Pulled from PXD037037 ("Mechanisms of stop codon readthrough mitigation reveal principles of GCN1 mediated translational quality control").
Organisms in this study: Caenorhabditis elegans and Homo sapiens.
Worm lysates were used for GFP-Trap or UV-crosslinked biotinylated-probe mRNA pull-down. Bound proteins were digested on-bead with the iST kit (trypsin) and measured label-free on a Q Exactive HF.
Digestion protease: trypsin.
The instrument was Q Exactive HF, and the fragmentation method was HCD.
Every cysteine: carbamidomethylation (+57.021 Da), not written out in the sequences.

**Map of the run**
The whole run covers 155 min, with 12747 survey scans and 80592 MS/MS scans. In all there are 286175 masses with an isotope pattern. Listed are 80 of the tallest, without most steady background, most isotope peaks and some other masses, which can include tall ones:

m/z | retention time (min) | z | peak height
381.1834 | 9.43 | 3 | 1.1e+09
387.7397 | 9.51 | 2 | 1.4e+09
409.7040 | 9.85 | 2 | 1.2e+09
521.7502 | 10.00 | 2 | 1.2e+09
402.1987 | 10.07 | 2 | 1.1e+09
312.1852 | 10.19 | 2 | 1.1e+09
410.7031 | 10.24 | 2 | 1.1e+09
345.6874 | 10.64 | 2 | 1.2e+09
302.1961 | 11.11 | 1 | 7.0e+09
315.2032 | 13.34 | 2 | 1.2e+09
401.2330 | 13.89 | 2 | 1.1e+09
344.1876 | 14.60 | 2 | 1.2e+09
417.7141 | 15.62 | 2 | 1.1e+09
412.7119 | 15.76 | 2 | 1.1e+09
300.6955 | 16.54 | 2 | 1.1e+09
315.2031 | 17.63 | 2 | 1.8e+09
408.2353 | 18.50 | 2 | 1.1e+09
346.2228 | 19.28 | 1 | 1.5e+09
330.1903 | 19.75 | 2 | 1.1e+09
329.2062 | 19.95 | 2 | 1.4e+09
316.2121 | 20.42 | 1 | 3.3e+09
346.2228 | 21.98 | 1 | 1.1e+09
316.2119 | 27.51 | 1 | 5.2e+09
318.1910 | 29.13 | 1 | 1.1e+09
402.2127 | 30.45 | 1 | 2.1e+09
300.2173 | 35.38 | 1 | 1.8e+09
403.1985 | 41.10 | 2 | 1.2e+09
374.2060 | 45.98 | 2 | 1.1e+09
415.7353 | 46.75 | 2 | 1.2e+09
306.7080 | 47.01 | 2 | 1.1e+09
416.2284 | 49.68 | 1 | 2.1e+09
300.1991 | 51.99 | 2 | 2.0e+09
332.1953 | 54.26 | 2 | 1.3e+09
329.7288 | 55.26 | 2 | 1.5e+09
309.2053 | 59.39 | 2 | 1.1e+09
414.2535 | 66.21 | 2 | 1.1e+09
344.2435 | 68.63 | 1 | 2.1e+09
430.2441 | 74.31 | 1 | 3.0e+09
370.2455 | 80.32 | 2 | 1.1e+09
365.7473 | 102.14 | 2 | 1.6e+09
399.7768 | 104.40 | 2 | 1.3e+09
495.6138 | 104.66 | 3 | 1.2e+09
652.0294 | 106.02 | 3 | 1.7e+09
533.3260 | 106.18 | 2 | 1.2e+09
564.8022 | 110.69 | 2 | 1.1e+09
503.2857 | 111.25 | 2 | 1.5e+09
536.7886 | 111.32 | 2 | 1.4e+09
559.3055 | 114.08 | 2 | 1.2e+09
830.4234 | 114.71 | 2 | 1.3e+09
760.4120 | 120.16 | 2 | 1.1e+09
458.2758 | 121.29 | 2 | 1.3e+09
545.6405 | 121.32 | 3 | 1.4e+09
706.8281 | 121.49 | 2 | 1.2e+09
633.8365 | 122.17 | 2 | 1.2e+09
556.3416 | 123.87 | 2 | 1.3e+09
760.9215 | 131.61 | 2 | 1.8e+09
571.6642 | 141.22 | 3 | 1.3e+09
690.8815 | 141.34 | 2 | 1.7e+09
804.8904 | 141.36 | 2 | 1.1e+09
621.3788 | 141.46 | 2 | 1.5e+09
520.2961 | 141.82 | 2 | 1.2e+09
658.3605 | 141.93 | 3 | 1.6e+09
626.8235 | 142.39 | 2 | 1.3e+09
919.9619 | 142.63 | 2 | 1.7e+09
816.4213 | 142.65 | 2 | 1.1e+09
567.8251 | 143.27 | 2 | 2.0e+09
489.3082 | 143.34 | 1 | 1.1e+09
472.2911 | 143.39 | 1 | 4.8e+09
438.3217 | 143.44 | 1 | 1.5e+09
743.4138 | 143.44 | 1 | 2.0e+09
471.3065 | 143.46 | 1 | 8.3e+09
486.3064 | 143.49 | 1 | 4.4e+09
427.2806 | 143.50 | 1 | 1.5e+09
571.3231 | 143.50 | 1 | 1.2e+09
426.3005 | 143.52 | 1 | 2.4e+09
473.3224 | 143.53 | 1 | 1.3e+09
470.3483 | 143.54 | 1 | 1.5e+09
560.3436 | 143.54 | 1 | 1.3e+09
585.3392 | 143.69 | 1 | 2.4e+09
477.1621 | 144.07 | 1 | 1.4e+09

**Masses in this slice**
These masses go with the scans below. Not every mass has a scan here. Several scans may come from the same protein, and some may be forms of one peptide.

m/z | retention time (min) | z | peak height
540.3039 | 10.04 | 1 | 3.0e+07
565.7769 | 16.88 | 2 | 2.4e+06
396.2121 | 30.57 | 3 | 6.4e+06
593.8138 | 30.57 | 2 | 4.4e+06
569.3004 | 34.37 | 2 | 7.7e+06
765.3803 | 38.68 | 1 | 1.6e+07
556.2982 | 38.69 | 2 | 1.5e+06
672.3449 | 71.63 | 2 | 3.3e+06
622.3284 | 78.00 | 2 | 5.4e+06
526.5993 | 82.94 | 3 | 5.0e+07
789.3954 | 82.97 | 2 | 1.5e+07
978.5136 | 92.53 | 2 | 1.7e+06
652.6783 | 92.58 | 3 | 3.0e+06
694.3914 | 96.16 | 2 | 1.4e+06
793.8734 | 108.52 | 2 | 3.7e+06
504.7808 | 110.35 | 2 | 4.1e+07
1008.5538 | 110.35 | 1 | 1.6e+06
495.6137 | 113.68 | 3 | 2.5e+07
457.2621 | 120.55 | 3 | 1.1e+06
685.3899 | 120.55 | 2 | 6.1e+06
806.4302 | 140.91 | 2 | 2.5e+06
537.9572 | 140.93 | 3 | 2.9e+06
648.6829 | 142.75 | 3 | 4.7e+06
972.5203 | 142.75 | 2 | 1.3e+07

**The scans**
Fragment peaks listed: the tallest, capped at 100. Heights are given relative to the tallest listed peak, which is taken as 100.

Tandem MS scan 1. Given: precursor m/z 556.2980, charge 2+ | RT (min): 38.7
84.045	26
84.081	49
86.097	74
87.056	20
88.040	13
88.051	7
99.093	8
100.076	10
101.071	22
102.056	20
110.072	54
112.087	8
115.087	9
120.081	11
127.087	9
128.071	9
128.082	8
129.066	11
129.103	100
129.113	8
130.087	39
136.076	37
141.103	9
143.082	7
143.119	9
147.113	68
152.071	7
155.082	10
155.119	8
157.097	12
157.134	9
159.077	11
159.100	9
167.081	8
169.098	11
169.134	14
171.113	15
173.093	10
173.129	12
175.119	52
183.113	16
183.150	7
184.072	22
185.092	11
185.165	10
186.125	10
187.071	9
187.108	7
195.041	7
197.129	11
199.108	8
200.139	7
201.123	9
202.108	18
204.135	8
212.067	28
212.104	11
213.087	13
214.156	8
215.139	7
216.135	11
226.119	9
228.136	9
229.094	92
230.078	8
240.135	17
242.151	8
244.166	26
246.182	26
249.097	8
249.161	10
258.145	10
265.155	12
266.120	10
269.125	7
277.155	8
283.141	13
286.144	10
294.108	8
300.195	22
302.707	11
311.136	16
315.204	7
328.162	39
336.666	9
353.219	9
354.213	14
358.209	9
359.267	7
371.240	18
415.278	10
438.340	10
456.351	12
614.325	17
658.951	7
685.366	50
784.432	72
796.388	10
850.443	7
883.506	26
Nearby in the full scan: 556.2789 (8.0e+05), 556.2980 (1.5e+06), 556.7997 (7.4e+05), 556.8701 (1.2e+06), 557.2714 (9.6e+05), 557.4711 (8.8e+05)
Peak annotations: 175.119 [y1], 371.240 [y3], 614.325 [y5], 685.366 [y6], 784.432 [y7], 883.506 [y8], 229.094 [b2], 328.162 [b3], 354.213 [y3-NH3], 212.067 [b2-NH3], 311.136 [b3-NH3], 87.056 [a1], 84.045 [E-H2O immonium], 102.056 [E immonium], 112.087 [R-NH3 immonium], 129.113 [R immonium]
Best match: NNVVANEPVR
Match confidence: 0.99
Source protein: Apple domain-containing protein (CELE_F56D3.1, Q20877)

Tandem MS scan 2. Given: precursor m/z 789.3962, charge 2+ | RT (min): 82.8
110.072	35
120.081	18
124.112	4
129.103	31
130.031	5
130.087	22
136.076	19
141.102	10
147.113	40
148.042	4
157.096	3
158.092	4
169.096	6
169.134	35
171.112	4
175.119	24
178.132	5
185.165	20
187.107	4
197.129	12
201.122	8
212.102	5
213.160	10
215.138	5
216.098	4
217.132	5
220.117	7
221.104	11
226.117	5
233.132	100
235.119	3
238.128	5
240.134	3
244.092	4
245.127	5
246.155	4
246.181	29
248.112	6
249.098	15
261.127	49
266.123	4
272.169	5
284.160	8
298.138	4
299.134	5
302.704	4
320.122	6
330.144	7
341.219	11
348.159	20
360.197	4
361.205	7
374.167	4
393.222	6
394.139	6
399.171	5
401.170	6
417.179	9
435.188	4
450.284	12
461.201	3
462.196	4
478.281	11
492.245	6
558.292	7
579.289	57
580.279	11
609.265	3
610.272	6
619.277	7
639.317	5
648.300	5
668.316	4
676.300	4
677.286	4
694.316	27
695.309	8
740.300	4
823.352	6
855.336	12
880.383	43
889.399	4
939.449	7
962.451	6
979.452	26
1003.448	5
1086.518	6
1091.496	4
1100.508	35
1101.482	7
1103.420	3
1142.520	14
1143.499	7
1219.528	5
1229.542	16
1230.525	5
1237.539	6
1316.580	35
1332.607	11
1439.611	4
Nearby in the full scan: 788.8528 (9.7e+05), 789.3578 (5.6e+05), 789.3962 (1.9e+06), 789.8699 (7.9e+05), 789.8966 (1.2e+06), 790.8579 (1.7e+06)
Peak annotations: 147.113 [y1], 246.181 [y2], 361.205 [y3], 492.245 [y4], 639.317 [y5], 889.399 [y7], 1003.448 [y8], 1100.508 [y9], 619.277 [y10++], 213.160 [b2], 341.219 [b3], 478.281 [b4], 1086.518 [b9], 1332.607 [b11], 129.103 [y1-H2O], 130.087 [y1-NH3], 610.272 [y10-H2O++], 558.292 [b5-NH3], 185.165 [a2], 450.284 [a4], 299.134 [internal PNS], 462.196 [internal PNSY], 609.265 [internal PNSYF], 110.072 [H immonium], 120.081 [F immonium], 136.076 [Y immonium]
Best match: LVQHPNSYFMDVK
Match confidence: 0.99
Source protein: Small ribosomal subunit protein eS27 (rps-27, Q9TXP0)

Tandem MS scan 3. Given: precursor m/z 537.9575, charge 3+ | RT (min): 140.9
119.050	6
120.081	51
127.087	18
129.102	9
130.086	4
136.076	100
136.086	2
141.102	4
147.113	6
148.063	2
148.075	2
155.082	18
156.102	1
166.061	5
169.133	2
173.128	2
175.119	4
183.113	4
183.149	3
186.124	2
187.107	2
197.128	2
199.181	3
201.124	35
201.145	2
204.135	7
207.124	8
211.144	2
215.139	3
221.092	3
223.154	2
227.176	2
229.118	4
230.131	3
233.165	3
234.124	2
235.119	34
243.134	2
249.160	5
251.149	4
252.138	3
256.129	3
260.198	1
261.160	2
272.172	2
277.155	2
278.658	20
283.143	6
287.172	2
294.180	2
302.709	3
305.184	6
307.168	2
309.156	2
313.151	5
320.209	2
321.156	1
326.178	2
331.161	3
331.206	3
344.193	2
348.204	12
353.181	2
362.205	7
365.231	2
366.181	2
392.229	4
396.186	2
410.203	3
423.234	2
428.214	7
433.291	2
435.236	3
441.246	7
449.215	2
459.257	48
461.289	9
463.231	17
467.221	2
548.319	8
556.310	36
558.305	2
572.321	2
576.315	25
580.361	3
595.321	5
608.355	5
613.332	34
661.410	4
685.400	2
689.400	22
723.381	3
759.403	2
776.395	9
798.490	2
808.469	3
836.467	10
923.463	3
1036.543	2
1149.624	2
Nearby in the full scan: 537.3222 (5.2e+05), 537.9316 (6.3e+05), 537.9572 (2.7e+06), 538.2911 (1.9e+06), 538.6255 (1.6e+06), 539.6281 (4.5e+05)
Peak annotations: 147.113 [y1], 204.135 [y2], 305.184 [y3], 362.205 [y4], 459.257 [y5], 230.131 [y5++], 556.310 [y6], 278.658 [y6++], 613.332 [y7], 307.168 [y7++], 776.395 [y8], 923.463 [y9], 1036.543 [y10], 1149.624 [y11], 229.118 [b2], 463.231 [b4], 576.315 [b5], 689.400 [b6], 836.467 [b7], 129.102 [y1-H2O], 130.086 [y1-NH3], 186.124 [y2-H2O], 187.107 [y2-NH3], 287.172 [y3-H2O], 344.193 [y4-H2O], 441.246 [y5-H2O], 595.321 [y7-H2O], 558.305 [b5-H2O], 201.124 [a2], 435.236 [a4], 548.319 [a5], 808.469 [a7], 127.087 [internal GP-CO], 155.082 [internal GP], 183.149 [internal LP-CO], 199.181 [internal LL-CO], 207.124 [internal PH-CO], 211.144 [internal LP], 221.092 [internal YG], 223.154 [internal HL-CO], 227.176 [internal LL], 233.165 [internal LF-CO], 235.119 [internal PH], 251.149 [internal HL], 256.129 [internal PGT], 261.160 [internal LF], 309.156 [internal GPPG], 313.151 [internal PGTG], 348.204 [internal LPH], 353.181 [internal PPGT], 410.203 [internal PPGTG], 461.289 [internal LPHL], 608.355 [internal PHLLF], 120.081 [F immonium], 136.076 [Y immonium]
Best match: DLPHLLFYGPPGTGK
Match confidence: 0.99
Source protein: Replication factor C subunit 4 (rfc-4, P53016)

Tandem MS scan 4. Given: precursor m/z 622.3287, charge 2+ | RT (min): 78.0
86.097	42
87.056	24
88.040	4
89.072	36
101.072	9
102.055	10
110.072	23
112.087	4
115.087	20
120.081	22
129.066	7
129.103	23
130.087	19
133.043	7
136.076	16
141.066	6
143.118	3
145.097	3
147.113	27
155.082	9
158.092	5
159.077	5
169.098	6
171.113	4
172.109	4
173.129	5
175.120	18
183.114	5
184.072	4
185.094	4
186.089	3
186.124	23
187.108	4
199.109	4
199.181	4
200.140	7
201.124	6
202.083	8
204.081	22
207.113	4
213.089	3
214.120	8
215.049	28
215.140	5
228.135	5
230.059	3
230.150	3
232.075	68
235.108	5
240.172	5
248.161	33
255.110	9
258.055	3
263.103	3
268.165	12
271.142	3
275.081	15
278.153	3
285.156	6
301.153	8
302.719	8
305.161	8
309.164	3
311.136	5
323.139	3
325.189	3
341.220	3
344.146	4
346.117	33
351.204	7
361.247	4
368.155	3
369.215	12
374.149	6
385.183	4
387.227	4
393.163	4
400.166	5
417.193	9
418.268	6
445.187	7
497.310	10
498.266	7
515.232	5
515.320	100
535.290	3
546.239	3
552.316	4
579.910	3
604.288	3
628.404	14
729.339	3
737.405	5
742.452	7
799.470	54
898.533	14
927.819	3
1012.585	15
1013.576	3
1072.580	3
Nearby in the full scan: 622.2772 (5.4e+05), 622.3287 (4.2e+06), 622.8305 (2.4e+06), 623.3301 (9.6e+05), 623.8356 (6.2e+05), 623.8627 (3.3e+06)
Peak annotations: 147.113 [y1], 248.161 [y2], 361.247 [y3], 418.268 [y4], 515.320 [y5], 628.404 [y6], 742.452 [y7], 799.470 [y8], 898.533 [y9], 1012.585 [y10], 232.075 [b2], 346.117 [b3], 445.187 [b4], 729.339 [b7], 129.103 [y1-H2O], 130.087 [y1-NH3], 230.150 [y2-H2O], 497.310 [y5-H2O], 204.081 [a2], 417.193 [a4], 143.118 [internal GI-CO], 155.082 [internal PG], 171.113 [internal GI], 186.124 [internal NV-CO], 200.140 [internal NL-CO], 214.120 [internal NV], 215.140 [internal IT], 228.135 [internal NL], 268.165 [internal LPG], 271.142 [internal NVG], 275.081 [internal CN], 285.156 [internal GNL], 325.189 [internal NLP], 369.215 [internal PGIT], 374.149 [internal CNV], 385.183 [internal NVGN], 86.097 [L/I immonium], 87.056 [N immonium], 133.043 [C(cam) immonium]
Best match: ACNVGNLPGITK
Match confidence: 0.99
Source protein: Guanine nucleotide-binding protein-like 3 homolog (nst-1, Q21086)

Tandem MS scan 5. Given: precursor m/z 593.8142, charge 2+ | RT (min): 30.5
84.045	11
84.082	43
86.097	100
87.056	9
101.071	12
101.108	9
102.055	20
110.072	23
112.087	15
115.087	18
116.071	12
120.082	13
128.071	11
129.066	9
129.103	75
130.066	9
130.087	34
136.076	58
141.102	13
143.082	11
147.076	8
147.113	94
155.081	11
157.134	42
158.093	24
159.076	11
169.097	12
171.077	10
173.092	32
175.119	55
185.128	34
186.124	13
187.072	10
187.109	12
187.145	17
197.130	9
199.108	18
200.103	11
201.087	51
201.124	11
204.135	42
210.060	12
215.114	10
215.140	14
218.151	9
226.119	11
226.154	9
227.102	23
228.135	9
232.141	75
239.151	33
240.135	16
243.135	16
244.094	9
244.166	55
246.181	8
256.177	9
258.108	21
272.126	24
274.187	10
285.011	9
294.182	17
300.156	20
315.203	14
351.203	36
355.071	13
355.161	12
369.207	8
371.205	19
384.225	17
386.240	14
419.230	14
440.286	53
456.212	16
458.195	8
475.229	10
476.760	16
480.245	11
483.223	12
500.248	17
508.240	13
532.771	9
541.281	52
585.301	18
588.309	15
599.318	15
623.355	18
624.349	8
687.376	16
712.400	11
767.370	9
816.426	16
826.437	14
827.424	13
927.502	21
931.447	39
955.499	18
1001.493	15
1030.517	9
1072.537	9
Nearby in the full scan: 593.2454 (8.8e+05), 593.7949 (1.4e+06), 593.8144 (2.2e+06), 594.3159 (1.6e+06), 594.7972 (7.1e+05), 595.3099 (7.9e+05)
Peak annotations: 175.119 [y1], 232.141 [y2], 475.229 [y4], 588.309 [y5], 687.376 [y6], 816.426 [y7], 931.447 [y8], 256.177 [b2], 371.205 [b3], 500.248 [b4], 599.318 [b5], 300.156 [b5++], 712.400 [b6], 826.437 [b7], 955.499 [b8], 158.093 [y1-NH3], 215.114 [y2-NH3], 458.195 [y4-NH3], 239.151 [b2-NH3], 483.223 [b4-NH3], 585.301 [precursor-NH3++], 84.045 [E-H2O immonium], 86.097 [L/I immonium], 87.056 [N immonium], 102.055 [E immonium], 112.087 [R-NH3 immonium]
Best match: VRDEVLNEGR
Match confidence: 0.99
Source protein: Perilipin-1 homolog (plin-1, A8WHP8)

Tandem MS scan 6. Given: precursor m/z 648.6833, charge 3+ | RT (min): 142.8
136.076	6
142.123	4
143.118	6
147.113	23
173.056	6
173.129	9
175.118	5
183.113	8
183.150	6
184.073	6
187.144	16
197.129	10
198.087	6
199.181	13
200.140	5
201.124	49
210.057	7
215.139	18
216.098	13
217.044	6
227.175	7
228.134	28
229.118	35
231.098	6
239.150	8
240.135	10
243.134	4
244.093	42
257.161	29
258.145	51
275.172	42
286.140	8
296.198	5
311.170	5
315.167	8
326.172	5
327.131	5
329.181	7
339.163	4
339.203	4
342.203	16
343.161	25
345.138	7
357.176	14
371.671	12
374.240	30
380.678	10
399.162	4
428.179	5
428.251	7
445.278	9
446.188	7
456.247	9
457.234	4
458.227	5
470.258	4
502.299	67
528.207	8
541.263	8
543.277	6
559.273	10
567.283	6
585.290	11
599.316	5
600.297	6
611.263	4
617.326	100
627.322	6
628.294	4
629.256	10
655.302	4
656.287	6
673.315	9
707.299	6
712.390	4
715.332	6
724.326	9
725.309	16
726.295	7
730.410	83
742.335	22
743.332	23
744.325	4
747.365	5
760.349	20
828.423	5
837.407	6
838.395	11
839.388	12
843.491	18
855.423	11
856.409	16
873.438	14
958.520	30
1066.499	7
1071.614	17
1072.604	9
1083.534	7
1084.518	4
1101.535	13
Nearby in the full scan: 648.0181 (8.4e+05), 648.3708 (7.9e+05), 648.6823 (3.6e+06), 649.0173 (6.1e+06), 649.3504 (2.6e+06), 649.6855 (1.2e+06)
Peak annotations: 147.113 [y1], 275.172 [y2], 374.240 [y3], 445.278 [y4], 502.299 [y5], 617.326 [y6], 730.410 [y7], 843.491 [y8], 958.520 [y9], 1071.614 [y10], 215.139 [b2], 458.227 [b4], 559.273 [b5], 673.315 [b6], 760.349 [b7], 873.438 [b8], 1101.535 [b10], 257.161 [y2-H2O], 258.145 [y2-NH3], 428.251 [y4-NH3], 599.316 [y6-H2O], 600.297 [y6-NH3], 197.129 [b2-H2O], 326.172 [b3-H2O], 541.263 [b5-H2O], 655.302 [b6-H2O], 656.287 [b6-NH3], 742.335 [b7-H2O], 855.423 [b8-H2O], 856.409 [b8-NH3], 1083.534 [b10-H2O], 1084.518 [b10-NH3], 187.144 [a2], 173.056 [internal DG], 173.129 [internal SL-CO], 183.113 [internal SL-H2O], 198.087 [internal NT-H2O], 199.181 [internal LL-CO], 200.140 [internal VQ-CO], 201.124 [internal SL], 216.098 [internal NT], 227.175 [internal LL], 228.134 [internal VQ], 229.118 [internal LD], 231.098 [internal TE], 244.093 [internal EN], 286.140 [internal LDG], 315.167 [internal NSL], 327.131 [internal TEN-H2O], 342.203 [internal LLD], 343.161 [internal DGAV], 345.138 [internal TEN], 357.176 [internal LDGA], 446.188 [internal TENT]
Best match: ITENTNSLLDILDGAVQK
Match confidence: 0.99
Source protein: Perilipin-1 homolog (plin-1, A8WHP8)

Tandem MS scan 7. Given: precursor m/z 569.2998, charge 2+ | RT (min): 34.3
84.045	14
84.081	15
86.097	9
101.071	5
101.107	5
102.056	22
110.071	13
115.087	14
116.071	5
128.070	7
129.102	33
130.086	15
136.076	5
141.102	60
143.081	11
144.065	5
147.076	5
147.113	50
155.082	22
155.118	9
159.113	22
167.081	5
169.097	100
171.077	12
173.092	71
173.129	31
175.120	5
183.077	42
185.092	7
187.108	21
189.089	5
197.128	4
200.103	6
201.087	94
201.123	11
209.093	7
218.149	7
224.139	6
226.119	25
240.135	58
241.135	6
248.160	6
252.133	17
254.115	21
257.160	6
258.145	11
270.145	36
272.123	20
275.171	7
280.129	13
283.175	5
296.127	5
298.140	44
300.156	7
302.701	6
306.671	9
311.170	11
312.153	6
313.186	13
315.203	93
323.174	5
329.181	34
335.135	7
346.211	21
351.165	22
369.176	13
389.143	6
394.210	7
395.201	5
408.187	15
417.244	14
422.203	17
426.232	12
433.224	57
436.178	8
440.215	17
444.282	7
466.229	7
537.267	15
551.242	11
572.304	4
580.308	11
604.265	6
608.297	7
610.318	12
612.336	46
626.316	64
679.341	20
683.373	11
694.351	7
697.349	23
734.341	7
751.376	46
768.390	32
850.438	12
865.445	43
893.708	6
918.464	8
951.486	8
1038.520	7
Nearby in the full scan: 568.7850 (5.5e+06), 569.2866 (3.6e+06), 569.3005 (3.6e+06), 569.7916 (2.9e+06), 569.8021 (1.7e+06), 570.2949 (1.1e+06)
Peak annotations: 147.113 [y1], 275.171 [y2], 346.211 [y3], 417.244 [y4], 580.308 [y5], 694.351 [y6], 751.376 [y7], 850.438 [y8], 951.486 [y9], 1038.520 [y10], 187.108 [b2], 129.102 [y1-H2O], 130.086 [y1-NH3], 257.160 [y2-H2O], 258.145 [y2-NH3], 329.181 [y3-NH3], 734.341 [y7-NH3], 169.097 [b2-H2O], 270.145 [b3-H2O], 426.232 [b5-H2O], 159.113 [a2], 335.135 [internal GNY], 84.045 [Q-NH3 immonium], 84.081 [K-NH3 immonium], 101.071 [Q immonium], 101.107 [K immonium], 136.076 [Y immonium]
Best match: VSTVGNYAAQK
Match confidence: 0.99
Source protein: Perilipin-1 homolog (plin-1, A8WHP8)

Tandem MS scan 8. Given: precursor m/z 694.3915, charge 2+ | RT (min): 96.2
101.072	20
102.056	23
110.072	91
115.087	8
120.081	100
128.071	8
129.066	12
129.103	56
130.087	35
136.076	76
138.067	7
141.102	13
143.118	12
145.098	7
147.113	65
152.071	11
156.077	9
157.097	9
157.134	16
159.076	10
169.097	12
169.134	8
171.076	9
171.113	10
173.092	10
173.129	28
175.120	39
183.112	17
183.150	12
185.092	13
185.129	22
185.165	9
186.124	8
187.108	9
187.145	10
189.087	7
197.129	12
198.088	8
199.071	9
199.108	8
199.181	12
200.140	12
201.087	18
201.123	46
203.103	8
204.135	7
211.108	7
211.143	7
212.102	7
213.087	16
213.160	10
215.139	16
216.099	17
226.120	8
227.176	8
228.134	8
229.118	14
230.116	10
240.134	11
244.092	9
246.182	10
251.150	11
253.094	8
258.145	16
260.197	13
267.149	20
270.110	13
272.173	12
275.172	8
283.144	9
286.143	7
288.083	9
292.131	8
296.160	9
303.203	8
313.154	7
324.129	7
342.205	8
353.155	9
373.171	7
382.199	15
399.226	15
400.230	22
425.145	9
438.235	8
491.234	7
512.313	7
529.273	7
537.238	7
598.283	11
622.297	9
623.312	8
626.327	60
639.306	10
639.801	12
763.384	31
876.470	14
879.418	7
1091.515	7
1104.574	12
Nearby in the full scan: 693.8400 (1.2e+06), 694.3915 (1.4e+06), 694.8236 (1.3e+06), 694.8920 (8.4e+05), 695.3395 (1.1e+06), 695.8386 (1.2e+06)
Peak annotations: 175.120 [y1], 400.230 [y3], 529.273 [y4], 626.327 [y5], 763.384 [y6], 382.199 [y6++], 876.470 [y7], 1104.574 [y9], 185.129 [b2], 399.226 [b4], 512.313 [b5], 157.134 [a2], 286.143 [internal AVD], 342.205 [internal DLL], 101.072 [Q immonium], 102.056 [E immonium], 110.072 [H immonium]
Best match: LAVDLLHPEPQR
Match confidence: 0.99
Source protein: Small ribosomal subunit protein eS27 (rps-27, Q9TXP0)

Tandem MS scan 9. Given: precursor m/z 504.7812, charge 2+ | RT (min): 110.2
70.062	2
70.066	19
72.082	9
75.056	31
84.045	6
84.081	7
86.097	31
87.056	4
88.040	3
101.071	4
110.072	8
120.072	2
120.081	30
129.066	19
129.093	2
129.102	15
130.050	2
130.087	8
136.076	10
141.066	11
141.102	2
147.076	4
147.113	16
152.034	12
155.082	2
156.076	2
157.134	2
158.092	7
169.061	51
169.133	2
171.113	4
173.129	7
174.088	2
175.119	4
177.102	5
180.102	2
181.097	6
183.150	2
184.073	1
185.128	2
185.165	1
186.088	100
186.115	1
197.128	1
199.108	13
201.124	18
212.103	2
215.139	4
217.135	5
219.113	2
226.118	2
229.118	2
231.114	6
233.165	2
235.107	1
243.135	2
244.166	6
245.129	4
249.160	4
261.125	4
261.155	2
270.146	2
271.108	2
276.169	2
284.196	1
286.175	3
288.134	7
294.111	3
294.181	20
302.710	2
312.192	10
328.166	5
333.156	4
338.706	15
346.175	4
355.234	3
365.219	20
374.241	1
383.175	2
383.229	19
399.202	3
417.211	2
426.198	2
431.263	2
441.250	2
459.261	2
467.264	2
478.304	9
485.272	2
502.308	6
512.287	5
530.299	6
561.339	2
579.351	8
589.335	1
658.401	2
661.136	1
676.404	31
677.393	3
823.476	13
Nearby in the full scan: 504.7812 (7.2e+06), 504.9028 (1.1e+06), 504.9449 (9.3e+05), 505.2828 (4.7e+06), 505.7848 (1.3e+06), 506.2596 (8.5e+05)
Peak annotations: 147.113 [y1], 294.181 [y2], 365.219 [y3], 478.304 [y4], 579.351 [y5], 676.404 [y6], 338.706 [y6++], 823.476 [y7], 186.088 [b2], 333.156 [b3], 129.102 [y1-H2O], 130.087 [y1-NH3], 276.169 [y2-H2O], 561.339 [y5-H2O], 467.264 [y8-H2O++], 169.061 [b2-NH3], 158.092 [a2], 157.134 [internal IA-CO], 171.113 [internal PT-CO], 181.097 [internal PT-H2O], 185.128 [internal IA], 197.128 [internal TI-H2O], 199.108 [internal PT], 215.139 [internal TI], 217.135 [internal FP-CO], 219.113 [internal AF], 245.129 [internal FP], 286.175 [internal TIA], 312.192 [internal PTI], 328.166 [internal FPT-H2O], 346.175 [internal FPT], 383.229 [internal PTIA], 459.261 [internal FPTI], 530.299 [internal PTIAF], 70.066 [P immonium], 84.045 [Q-NH3 immonium], 84.081 [K-NH3 immonium], 86.097 [L/I immonium], 101.071 [Q immonium], 120.081 [F immonium]
Best match: GQFPTIAFK
Match confidence: 0.99
Source protein: Guanine nucleotide-binding protein-like 3 homolog (nst-1, Q21086)

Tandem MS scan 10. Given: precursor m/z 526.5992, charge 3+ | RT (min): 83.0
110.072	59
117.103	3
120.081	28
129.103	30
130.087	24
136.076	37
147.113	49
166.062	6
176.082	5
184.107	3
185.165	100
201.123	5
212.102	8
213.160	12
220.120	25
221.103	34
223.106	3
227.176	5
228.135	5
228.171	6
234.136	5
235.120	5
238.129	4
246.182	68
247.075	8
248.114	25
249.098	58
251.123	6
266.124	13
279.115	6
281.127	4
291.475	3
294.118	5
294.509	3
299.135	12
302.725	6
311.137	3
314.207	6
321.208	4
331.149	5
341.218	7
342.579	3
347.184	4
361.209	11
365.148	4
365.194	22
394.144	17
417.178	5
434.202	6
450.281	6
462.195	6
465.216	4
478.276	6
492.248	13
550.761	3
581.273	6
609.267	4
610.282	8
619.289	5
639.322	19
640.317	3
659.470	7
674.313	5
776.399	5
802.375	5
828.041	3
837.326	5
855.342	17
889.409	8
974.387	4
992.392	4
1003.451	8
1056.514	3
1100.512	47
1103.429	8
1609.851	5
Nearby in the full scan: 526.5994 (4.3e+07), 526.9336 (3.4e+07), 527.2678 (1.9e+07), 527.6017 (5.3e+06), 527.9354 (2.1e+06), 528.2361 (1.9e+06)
The same neutral mass as scan 2, in a different charge state and at about the same time. Recurring here: scan 2's y2, y3, y4, y5, y7, y8, y9 and y10++.
Peak annotations: 147.113 [y1], 246.182 [y2], 361.209 [y3], 492.248 [y4], 639.322 [y5], 802.375 [y6], 889.409 [y7], 1003.451 [y8], 1100.512 [y9], 550.761 [y9++], 619.289 [y10++], 213.160 [b2], 341.218 [b3], 478.276 [b4], 776.399 [b7], 129.103 [y1-H2O], 130.087 [y1-NH3], 228.171 [y2-H2O], 610.282 [y10-H2O++], 674.313 [y11-H2O++], 185.165 [a2], 450.281 [a4], 184.107 [internal PN-CO], 212.102 [internal PN], 228.135 [internal VQ], 235.120 [internal HP], 238.129 [internal QH-CO], 247.075 [internal MD], 251.123 [internal FM-CO], 266.124 [internal QH], 279.115 [internal FM], 281.127 [internal PNS-H2O], 299.135 [internal PNS], 311.137 [internal YF], 365.148 [internal NSY], 365.194 [internal VQH], 394.144 [internal FMD], 462.195 [internal PNSY], 609.267 [internal PNSYF], 110.072 [H immonium], 120.081 [F immonium], 136.076 [Y immonium]
Best match: LVQHPNSYFMDVK
Match confidence: 0.99
Source protein: Small ribosomal subunit protein eS27 (rps-27, Q9TXP0)

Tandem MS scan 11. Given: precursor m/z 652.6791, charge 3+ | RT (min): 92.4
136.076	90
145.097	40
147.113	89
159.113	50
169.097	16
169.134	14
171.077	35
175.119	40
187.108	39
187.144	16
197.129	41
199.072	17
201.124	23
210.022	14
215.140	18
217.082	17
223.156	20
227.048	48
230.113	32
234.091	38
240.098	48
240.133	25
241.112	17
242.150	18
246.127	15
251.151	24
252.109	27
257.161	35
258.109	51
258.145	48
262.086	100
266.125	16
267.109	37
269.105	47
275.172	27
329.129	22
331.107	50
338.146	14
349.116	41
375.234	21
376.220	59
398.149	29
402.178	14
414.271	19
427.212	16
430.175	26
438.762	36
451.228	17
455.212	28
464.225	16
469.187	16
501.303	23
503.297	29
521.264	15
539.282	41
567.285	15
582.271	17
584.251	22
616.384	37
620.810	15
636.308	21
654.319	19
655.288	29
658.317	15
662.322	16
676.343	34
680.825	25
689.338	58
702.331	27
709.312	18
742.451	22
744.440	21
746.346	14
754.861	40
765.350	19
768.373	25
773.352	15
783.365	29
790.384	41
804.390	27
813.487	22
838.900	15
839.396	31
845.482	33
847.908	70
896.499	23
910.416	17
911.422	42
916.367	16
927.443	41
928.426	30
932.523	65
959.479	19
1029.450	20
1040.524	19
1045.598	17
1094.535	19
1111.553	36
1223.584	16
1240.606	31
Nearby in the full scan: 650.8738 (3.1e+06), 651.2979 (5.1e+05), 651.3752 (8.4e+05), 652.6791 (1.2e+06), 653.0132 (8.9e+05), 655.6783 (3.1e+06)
Peak annotations: 175.119 [y1], 375.234 [y3], 503.297 [y4], 616.384 [y5], 744.440 [y6], 845.482 [y7], 932.523 [y8], 1045.598 [y9], 251.151 [b2], 567.285 [b5], 654.319 [b6], 783.365 [b7], 911.422 [b8], 1111.553 [b10], 636.308 [b6-H2O], 765.350 [b7-H2O], 662.322 [b12-NH3++], 223.156 [a2]
Best match: HIQSTSEQLSTQLQSLR
Match confidence: 0.99
Source protein: Perilipin-1 homolog (plin-1, A8WHP8)

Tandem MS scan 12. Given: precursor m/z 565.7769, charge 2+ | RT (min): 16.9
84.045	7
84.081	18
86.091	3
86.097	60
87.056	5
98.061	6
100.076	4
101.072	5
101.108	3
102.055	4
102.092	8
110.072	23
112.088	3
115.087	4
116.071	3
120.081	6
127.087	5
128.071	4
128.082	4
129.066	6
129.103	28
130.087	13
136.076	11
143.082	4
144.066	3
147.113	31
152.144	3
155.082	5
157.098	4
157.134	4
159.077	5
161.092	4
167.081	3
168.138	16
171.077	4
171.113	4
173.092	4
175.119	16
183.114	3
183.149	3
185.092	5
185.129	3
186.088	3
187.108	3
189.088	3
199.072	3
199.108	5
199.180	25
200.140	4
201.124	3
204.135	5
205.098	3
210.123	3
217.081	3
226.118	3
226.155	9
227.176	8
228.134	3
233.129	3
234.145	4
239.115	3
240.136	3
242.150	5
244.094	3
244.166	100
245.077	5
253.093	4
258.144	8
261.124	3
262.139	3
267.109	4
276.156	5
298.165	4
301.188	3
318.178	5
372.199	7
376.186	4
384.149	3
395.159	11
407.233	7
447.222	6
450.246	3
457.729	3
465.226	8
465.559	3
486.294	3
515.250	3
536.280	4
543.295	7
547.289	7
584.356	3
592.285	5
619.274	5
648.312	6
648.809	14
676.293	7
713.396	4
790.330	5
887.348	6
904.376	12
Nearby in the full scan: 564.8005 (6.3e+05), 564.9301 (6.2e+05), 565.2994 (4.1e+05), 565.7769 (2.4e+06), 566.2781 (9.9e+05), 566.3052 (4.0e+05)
Peak annotations: 147.113 [y1], 204.135 [y2], 318.178 [y3], 447.222 [y4], 619.274 [y6], 676.293 [y7], 790.330 [y8], 904.376 [y9], 227.176 [b2], 129.103 [y1-H2O], 130.087 [y1-NH3], 187.108 [y2-NH3], 887.348 [y9-NH3], 199.180 [a2], 84.045 [E-H2O immonium], 84.081 [K-NH3 immonium], 86.097 [L/I immonium], 87.056 [N immonium], 101.108 [K immonium], 102.055 [E immonium]
Best match: ILNNGGDENGK
Match confidence: 0.99
Source protein: ER to Golgi transport-related protein (C24D10.4, O44134)

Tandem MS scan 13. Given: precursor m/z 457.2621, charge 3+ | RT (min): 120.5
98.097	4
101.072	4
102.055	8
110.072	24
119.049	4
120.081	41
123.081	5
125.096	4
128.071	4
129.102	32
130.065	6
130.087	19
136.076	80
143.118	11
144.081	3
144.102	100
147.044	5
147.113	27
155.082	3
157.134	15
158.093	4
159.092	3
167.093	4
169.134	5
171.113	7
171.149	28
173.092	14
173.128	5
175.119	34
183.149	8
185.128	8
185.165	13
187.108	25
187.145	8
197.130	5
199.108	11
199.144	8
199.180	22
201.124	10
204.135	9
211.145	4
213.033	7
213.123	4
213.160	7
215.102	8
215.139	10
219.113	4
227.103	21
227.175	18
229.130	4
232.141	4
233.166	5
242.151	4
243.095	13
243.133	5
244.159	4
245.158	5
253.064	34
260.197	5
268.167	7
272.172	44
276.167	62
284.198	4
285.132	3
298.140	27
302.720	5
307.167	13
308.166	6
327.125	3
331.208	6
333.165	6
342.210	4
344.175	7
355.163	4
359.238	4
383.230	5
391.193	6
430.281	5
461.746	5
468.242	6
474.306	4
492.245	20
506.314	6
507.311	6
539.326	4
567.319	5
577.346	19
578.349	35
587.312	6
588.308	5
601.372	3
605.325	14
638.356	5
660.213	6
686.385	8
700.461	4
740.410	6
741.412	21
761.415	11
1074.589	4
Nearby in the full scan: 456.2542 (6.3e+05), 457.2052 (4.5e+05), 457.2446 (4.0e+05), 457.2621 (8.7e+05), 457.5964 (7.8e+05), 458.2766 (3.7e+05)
Peak annotations: 175.119 [y1], 276.167 [y2], 391.193 [y3], 492.245 [y4], 605.325 [y5], 761.415 [y7], 1074.589 [y10], 199.144 [b2], 158.093 [y1-NH3], 587.312 [y5-H2O], 686.385 [y6-H2O], 171.149 [a2], 102.055 [E immonium]
Best match: VVPEAIGVLTDTR
Match confidence: 0.99
Source protein: Bifunctional lysine-specific demethylase and histidyl-hydroxylase NO66 (jmjc-1, O01658)

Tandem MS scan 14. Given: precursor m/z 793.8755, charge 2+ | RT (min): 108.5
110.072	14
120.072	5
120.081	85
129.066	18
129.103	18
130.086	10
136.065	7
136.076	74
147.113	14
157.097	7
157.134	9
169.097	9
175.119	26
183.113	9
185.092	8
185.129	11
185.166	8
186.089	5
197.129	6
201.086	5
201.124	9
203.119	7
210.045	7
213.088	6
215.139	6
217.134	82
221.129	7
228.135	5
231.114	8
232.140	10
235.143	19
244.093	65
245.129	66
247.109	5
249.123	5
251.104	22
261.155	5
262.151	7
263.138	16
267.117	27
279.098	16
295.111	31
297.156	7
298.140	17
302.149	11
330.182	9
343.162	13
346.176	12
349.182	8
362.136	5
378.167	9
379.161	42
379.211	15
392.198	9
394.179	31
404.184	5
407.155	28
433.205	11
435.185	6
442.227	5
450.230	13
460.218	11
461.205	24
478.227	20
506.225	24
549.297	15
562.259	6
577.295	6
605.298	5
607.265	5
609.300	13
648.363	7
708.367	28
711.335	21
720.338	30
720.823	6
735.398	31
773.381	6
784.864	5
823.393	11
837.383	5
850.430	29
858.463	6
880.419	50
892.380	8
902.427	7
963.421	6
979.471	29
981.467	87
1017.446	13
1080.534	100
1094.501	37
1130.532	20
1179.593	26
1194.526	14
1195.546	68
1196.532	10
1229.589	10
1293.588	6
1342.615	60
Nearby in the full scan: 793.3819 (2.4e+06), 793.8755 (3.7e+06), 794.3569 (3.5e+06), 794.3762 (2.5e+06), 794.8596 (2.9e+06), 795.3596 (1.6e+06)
Peak annotations: 175.119 [y1], 262.151 [y2], 349.182 [y3], 450.230 [y4], 549.297 [y5], 648.363 [y6], 735.398 [y7], 850.430 [y8], 979.471 [y9], 1094.501 [y10], 1195.546 [y11], 1342.615 [y12], 720.338 [y13++], 245.129 [b2], 392.198 [b3], 433.205 [y4-NH3], 711.335 [y13-H2O++], 217.134 [a2], 784.864 [precursor-H2O++], 346.176 [internal PFT], 461.205 [internal PFTD], 120.081 [F immonium]
Best match: FPFTDEDSVVTSSR
Match confidence: 0.99
Source protein: Bifunctional lysine-specific demethylase and histidyl-hydroxylase NO66 (jmjc-1, O01658)

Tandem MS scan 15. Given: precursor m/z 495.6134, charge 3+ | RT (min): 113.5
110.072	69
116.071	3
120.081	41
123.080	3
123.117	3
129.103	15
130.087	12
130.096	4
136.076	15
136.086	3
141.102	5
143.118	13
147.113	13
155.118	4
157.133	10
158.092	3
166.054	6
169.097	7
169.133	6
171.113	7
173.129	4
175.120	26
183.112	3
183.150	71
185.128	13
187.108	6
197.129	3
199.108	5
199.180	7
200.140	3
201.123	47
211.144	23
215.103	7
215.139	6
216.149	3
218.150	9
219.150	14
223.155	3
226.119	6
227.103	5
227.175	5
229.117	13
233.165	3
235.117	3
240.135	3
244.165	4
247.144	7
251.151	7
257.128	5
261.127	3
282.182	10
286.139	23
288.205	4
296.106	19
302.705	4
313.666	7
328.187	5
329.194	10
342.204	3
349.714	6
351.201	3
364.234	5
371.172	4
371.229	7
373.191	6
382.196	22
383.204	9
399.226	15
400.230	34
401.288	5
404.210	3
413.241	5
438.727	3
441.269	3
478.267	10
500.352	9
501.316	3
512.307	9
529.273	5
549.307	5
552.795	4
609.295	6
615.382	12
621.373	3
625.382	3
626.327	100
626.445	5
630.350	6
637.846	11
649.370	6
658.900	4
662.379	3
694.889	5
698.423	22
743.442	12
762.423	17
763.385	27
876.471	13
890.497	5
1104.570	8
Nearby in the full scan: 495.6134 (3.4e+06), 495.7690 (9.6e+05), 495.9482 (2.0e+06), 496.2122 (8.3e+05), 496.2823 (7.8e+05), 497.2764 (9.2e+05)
Relative to scan 8, this peptide measures about 97.05 Da heavier. Recurring here: scan 8's y1, y3, y4, y5, y6, y6++, y7 and y9. Shifted by that mass: that scan's b2 to 282.182 (b3 here).
Peak annotations: 175.120 [y1], 400.230 [y3], 529.273 [y4], 626.327 [y5], 313.666 [y5++], 763.385 [y6], 382.196 [y6++], 876.471 [y7], 1104.570 [y9], 552.795 [y9++], 637.846 [y11++], 211.144 [b2], 282.182 [b3], 158.092 [y1-NH3], 383.204 [y3-NH3], 609.295 [y5-NH3], 373.191 [y6-H2O++], 478.267 [b5-H2O], 183.150 [a2], 143.118 [internal AV-CO], 157.133 [internal LA-CO], 171.113 [internal AV], 185.128 [internal LA], 187.108 [internal VD-CO], 199.108 [internal PE-CO], 199.180 [internal LL-CO], 201.123 [internal DL-CO], 215.103 [internal VD], 223.155 [internal LH-CO], 226.119 [internal PQ], 227.103 [internal PE], 227.175 [internal LL], 229.117 [internal DL], 235.117 [internal HP], 251.151 [internal LH], 286.139 [internal AVD], 328.187 [internal VDL], 342.204 [internal DLL], 364.234 [internal LLH], 399.226 [internal LAVD], 441.269 [internal VDLL], 110.072 [H immonium]
Best match: PLAVDLLHPEPQR
Match confidence: 0.99
Source protein: Small ribosomal subunit protein eS27 (rps-27, Q9TXP0)

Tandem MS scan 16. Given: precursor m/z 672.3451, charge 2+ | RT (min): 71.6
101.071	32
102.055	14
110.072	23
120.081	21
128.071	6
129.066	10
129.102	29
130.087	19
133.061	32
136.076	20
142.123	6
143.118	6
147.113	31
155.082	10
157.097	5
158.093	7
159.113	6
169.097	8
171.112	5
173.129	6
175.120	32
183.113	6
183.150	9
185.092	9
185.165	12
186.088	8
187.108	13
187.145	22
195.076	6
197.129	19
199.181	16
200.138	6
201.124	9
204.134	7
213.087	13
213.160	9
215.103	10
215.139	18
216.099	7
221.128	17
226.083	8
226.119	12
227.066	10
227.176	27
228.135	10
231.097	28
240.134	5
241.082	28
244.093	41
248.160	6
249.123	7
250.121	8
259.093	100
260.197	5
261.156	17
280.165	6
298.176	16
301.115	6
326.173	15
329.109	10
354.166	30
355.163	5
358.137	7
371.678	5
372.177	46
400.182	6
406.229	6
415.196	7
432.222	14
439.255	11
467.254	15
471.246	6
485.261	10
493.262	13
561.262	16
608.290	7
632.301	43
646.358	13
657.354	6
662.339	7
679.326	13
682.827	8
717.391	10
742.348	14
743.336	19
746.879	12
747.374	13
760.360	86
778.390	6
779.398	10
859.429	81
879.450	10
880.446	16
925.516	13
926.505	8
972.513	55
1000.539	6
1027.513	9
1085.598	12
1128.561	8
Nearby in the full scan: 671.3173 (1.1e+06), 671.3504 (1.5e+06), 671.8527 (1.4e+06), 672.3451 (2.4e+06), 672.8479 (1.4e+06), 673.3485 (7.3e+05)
Peak annotations: 175.120 [y1], 432.222 [y3], 561.262 [y4], 632.301 [y5], 760.360 [y6], 859.429 [y7], 972.513 [y8], 1085.598 [y9], 259.093 [b2], 372.177 [b3], 485.261 [b4], 158.093 [y1-NH3], 415.196 [y3-NH3], 742.348 [y6-H2O], 743.336 [y6-NH3], 371.678 [y6-H2O++], 241.082 [b2-H2O], 354.166 [b3-H2O], 467.254 [b4-H2O], 102.055 [a1], 231.097 [a2], 185.165 [internal LV-CO], 199.181 [internal IL-CO], 200.138 [internal VQ-CO], 213.160 [internal LV], 227.176 [internal IL], 228.135 [internal VQ], 101.071 [Q immonium]
Best match: EEILVQAEQER
Match confidence: 0.99
Source protein: Guanine nucleotide-binding protein-like 3 homolog (nst-1, Q21086)

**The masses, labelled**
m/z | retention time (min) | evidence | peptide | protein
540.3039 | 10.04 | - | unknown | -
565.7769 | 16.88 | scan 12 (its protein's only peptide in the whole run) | ILNNGGDENGK | C24D10.4 (rests on one peptide)
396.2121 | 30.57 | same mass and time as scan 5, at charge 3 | VRDEVLNEGR | plin-1
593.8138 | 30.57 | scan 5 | VRDEVLNEGR | plin-1
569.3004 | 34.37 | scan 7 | VSTVGNYAAQK | plin-1
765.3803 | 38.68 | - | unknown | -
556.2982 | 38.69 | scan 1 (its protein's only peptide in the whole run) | NNVVANEPVR | Apple domain-containing protein (Q20877) (rests on one peptide)
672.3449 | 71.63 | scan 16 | EEILVQAEQER | nst-1
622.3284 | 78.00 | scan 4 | ACNVGNLPGITK | nst-1
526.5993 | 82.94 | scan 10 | LVQHPNSYFMDVK | rps-27
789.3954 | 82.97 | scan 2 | LVQHPNSYFMDVK | rps-27
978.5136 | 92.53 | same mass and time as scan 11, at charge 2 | HIQSTSEQLSTQLQSLR | plin-1
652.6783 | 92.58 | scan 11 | HIQSTSEQLSTQLQSLR | plin-1
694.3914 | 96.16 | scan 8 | LAVDLLHPEPQR | rps-27
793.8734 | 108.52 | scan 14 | FPFTDEDSVVTSSR | jmjc-1
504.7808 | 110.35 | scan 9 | GQFPTIAFK | nst-1
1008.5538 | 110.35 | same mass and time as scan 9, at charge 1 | GQFPTIAFK | nst-1
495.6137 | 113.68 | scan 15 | PLAVDLLHPEPQR | rps-27
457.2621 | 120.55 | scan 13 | VVPEAIGVLTDTR | jmjc-1
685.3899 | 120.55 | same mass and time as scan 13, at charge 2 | VVPEAIGVLTDTR | jmjc-1
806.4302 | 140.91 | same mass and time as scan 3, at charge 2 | DLPHLLFYGPPGTGK | rfc-4
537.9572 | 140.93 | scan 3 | DLPHLLFYGPPGTGK | rfc-4
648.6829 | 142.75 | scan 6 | ITENTNSLLDILDGAVQK | plin-1
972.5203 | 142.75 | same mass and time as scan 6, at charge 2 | ITENTNSLLDILDGAVQK | plin-1

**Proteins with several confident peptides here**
- Scans 2, 8, 10 and 15: 3 peptides of Small ribosomal subunit protein eS27 (rps-27, Q9TXP0). These scans cover residues 2-14 and 24-36 of its 83 residues.
- Scans 4, 9 and 16: 3 peptides of Guanine nucleotide-binding protein-like 3 homolog (nst-1, Q21086). These scans cover residues 59-69, 203-211 and 284-295 of its 556 residues.
- Scans 5, 6, 7 and 11: 4 peptides of Perilipin-1 homolog (plin-1, A8WHP8). These scans cover residues 58-68, 182-199, 307-323 and 359-368 of its 418 residues.
- Scans 13 and 14: 2 peptides of Bifunctional lysine-specific demethylase and histidyl-hydroxylase NO66 (jmjc-1, O01658). These scans cover residues 293-306 and 539-551 of its 748 residues.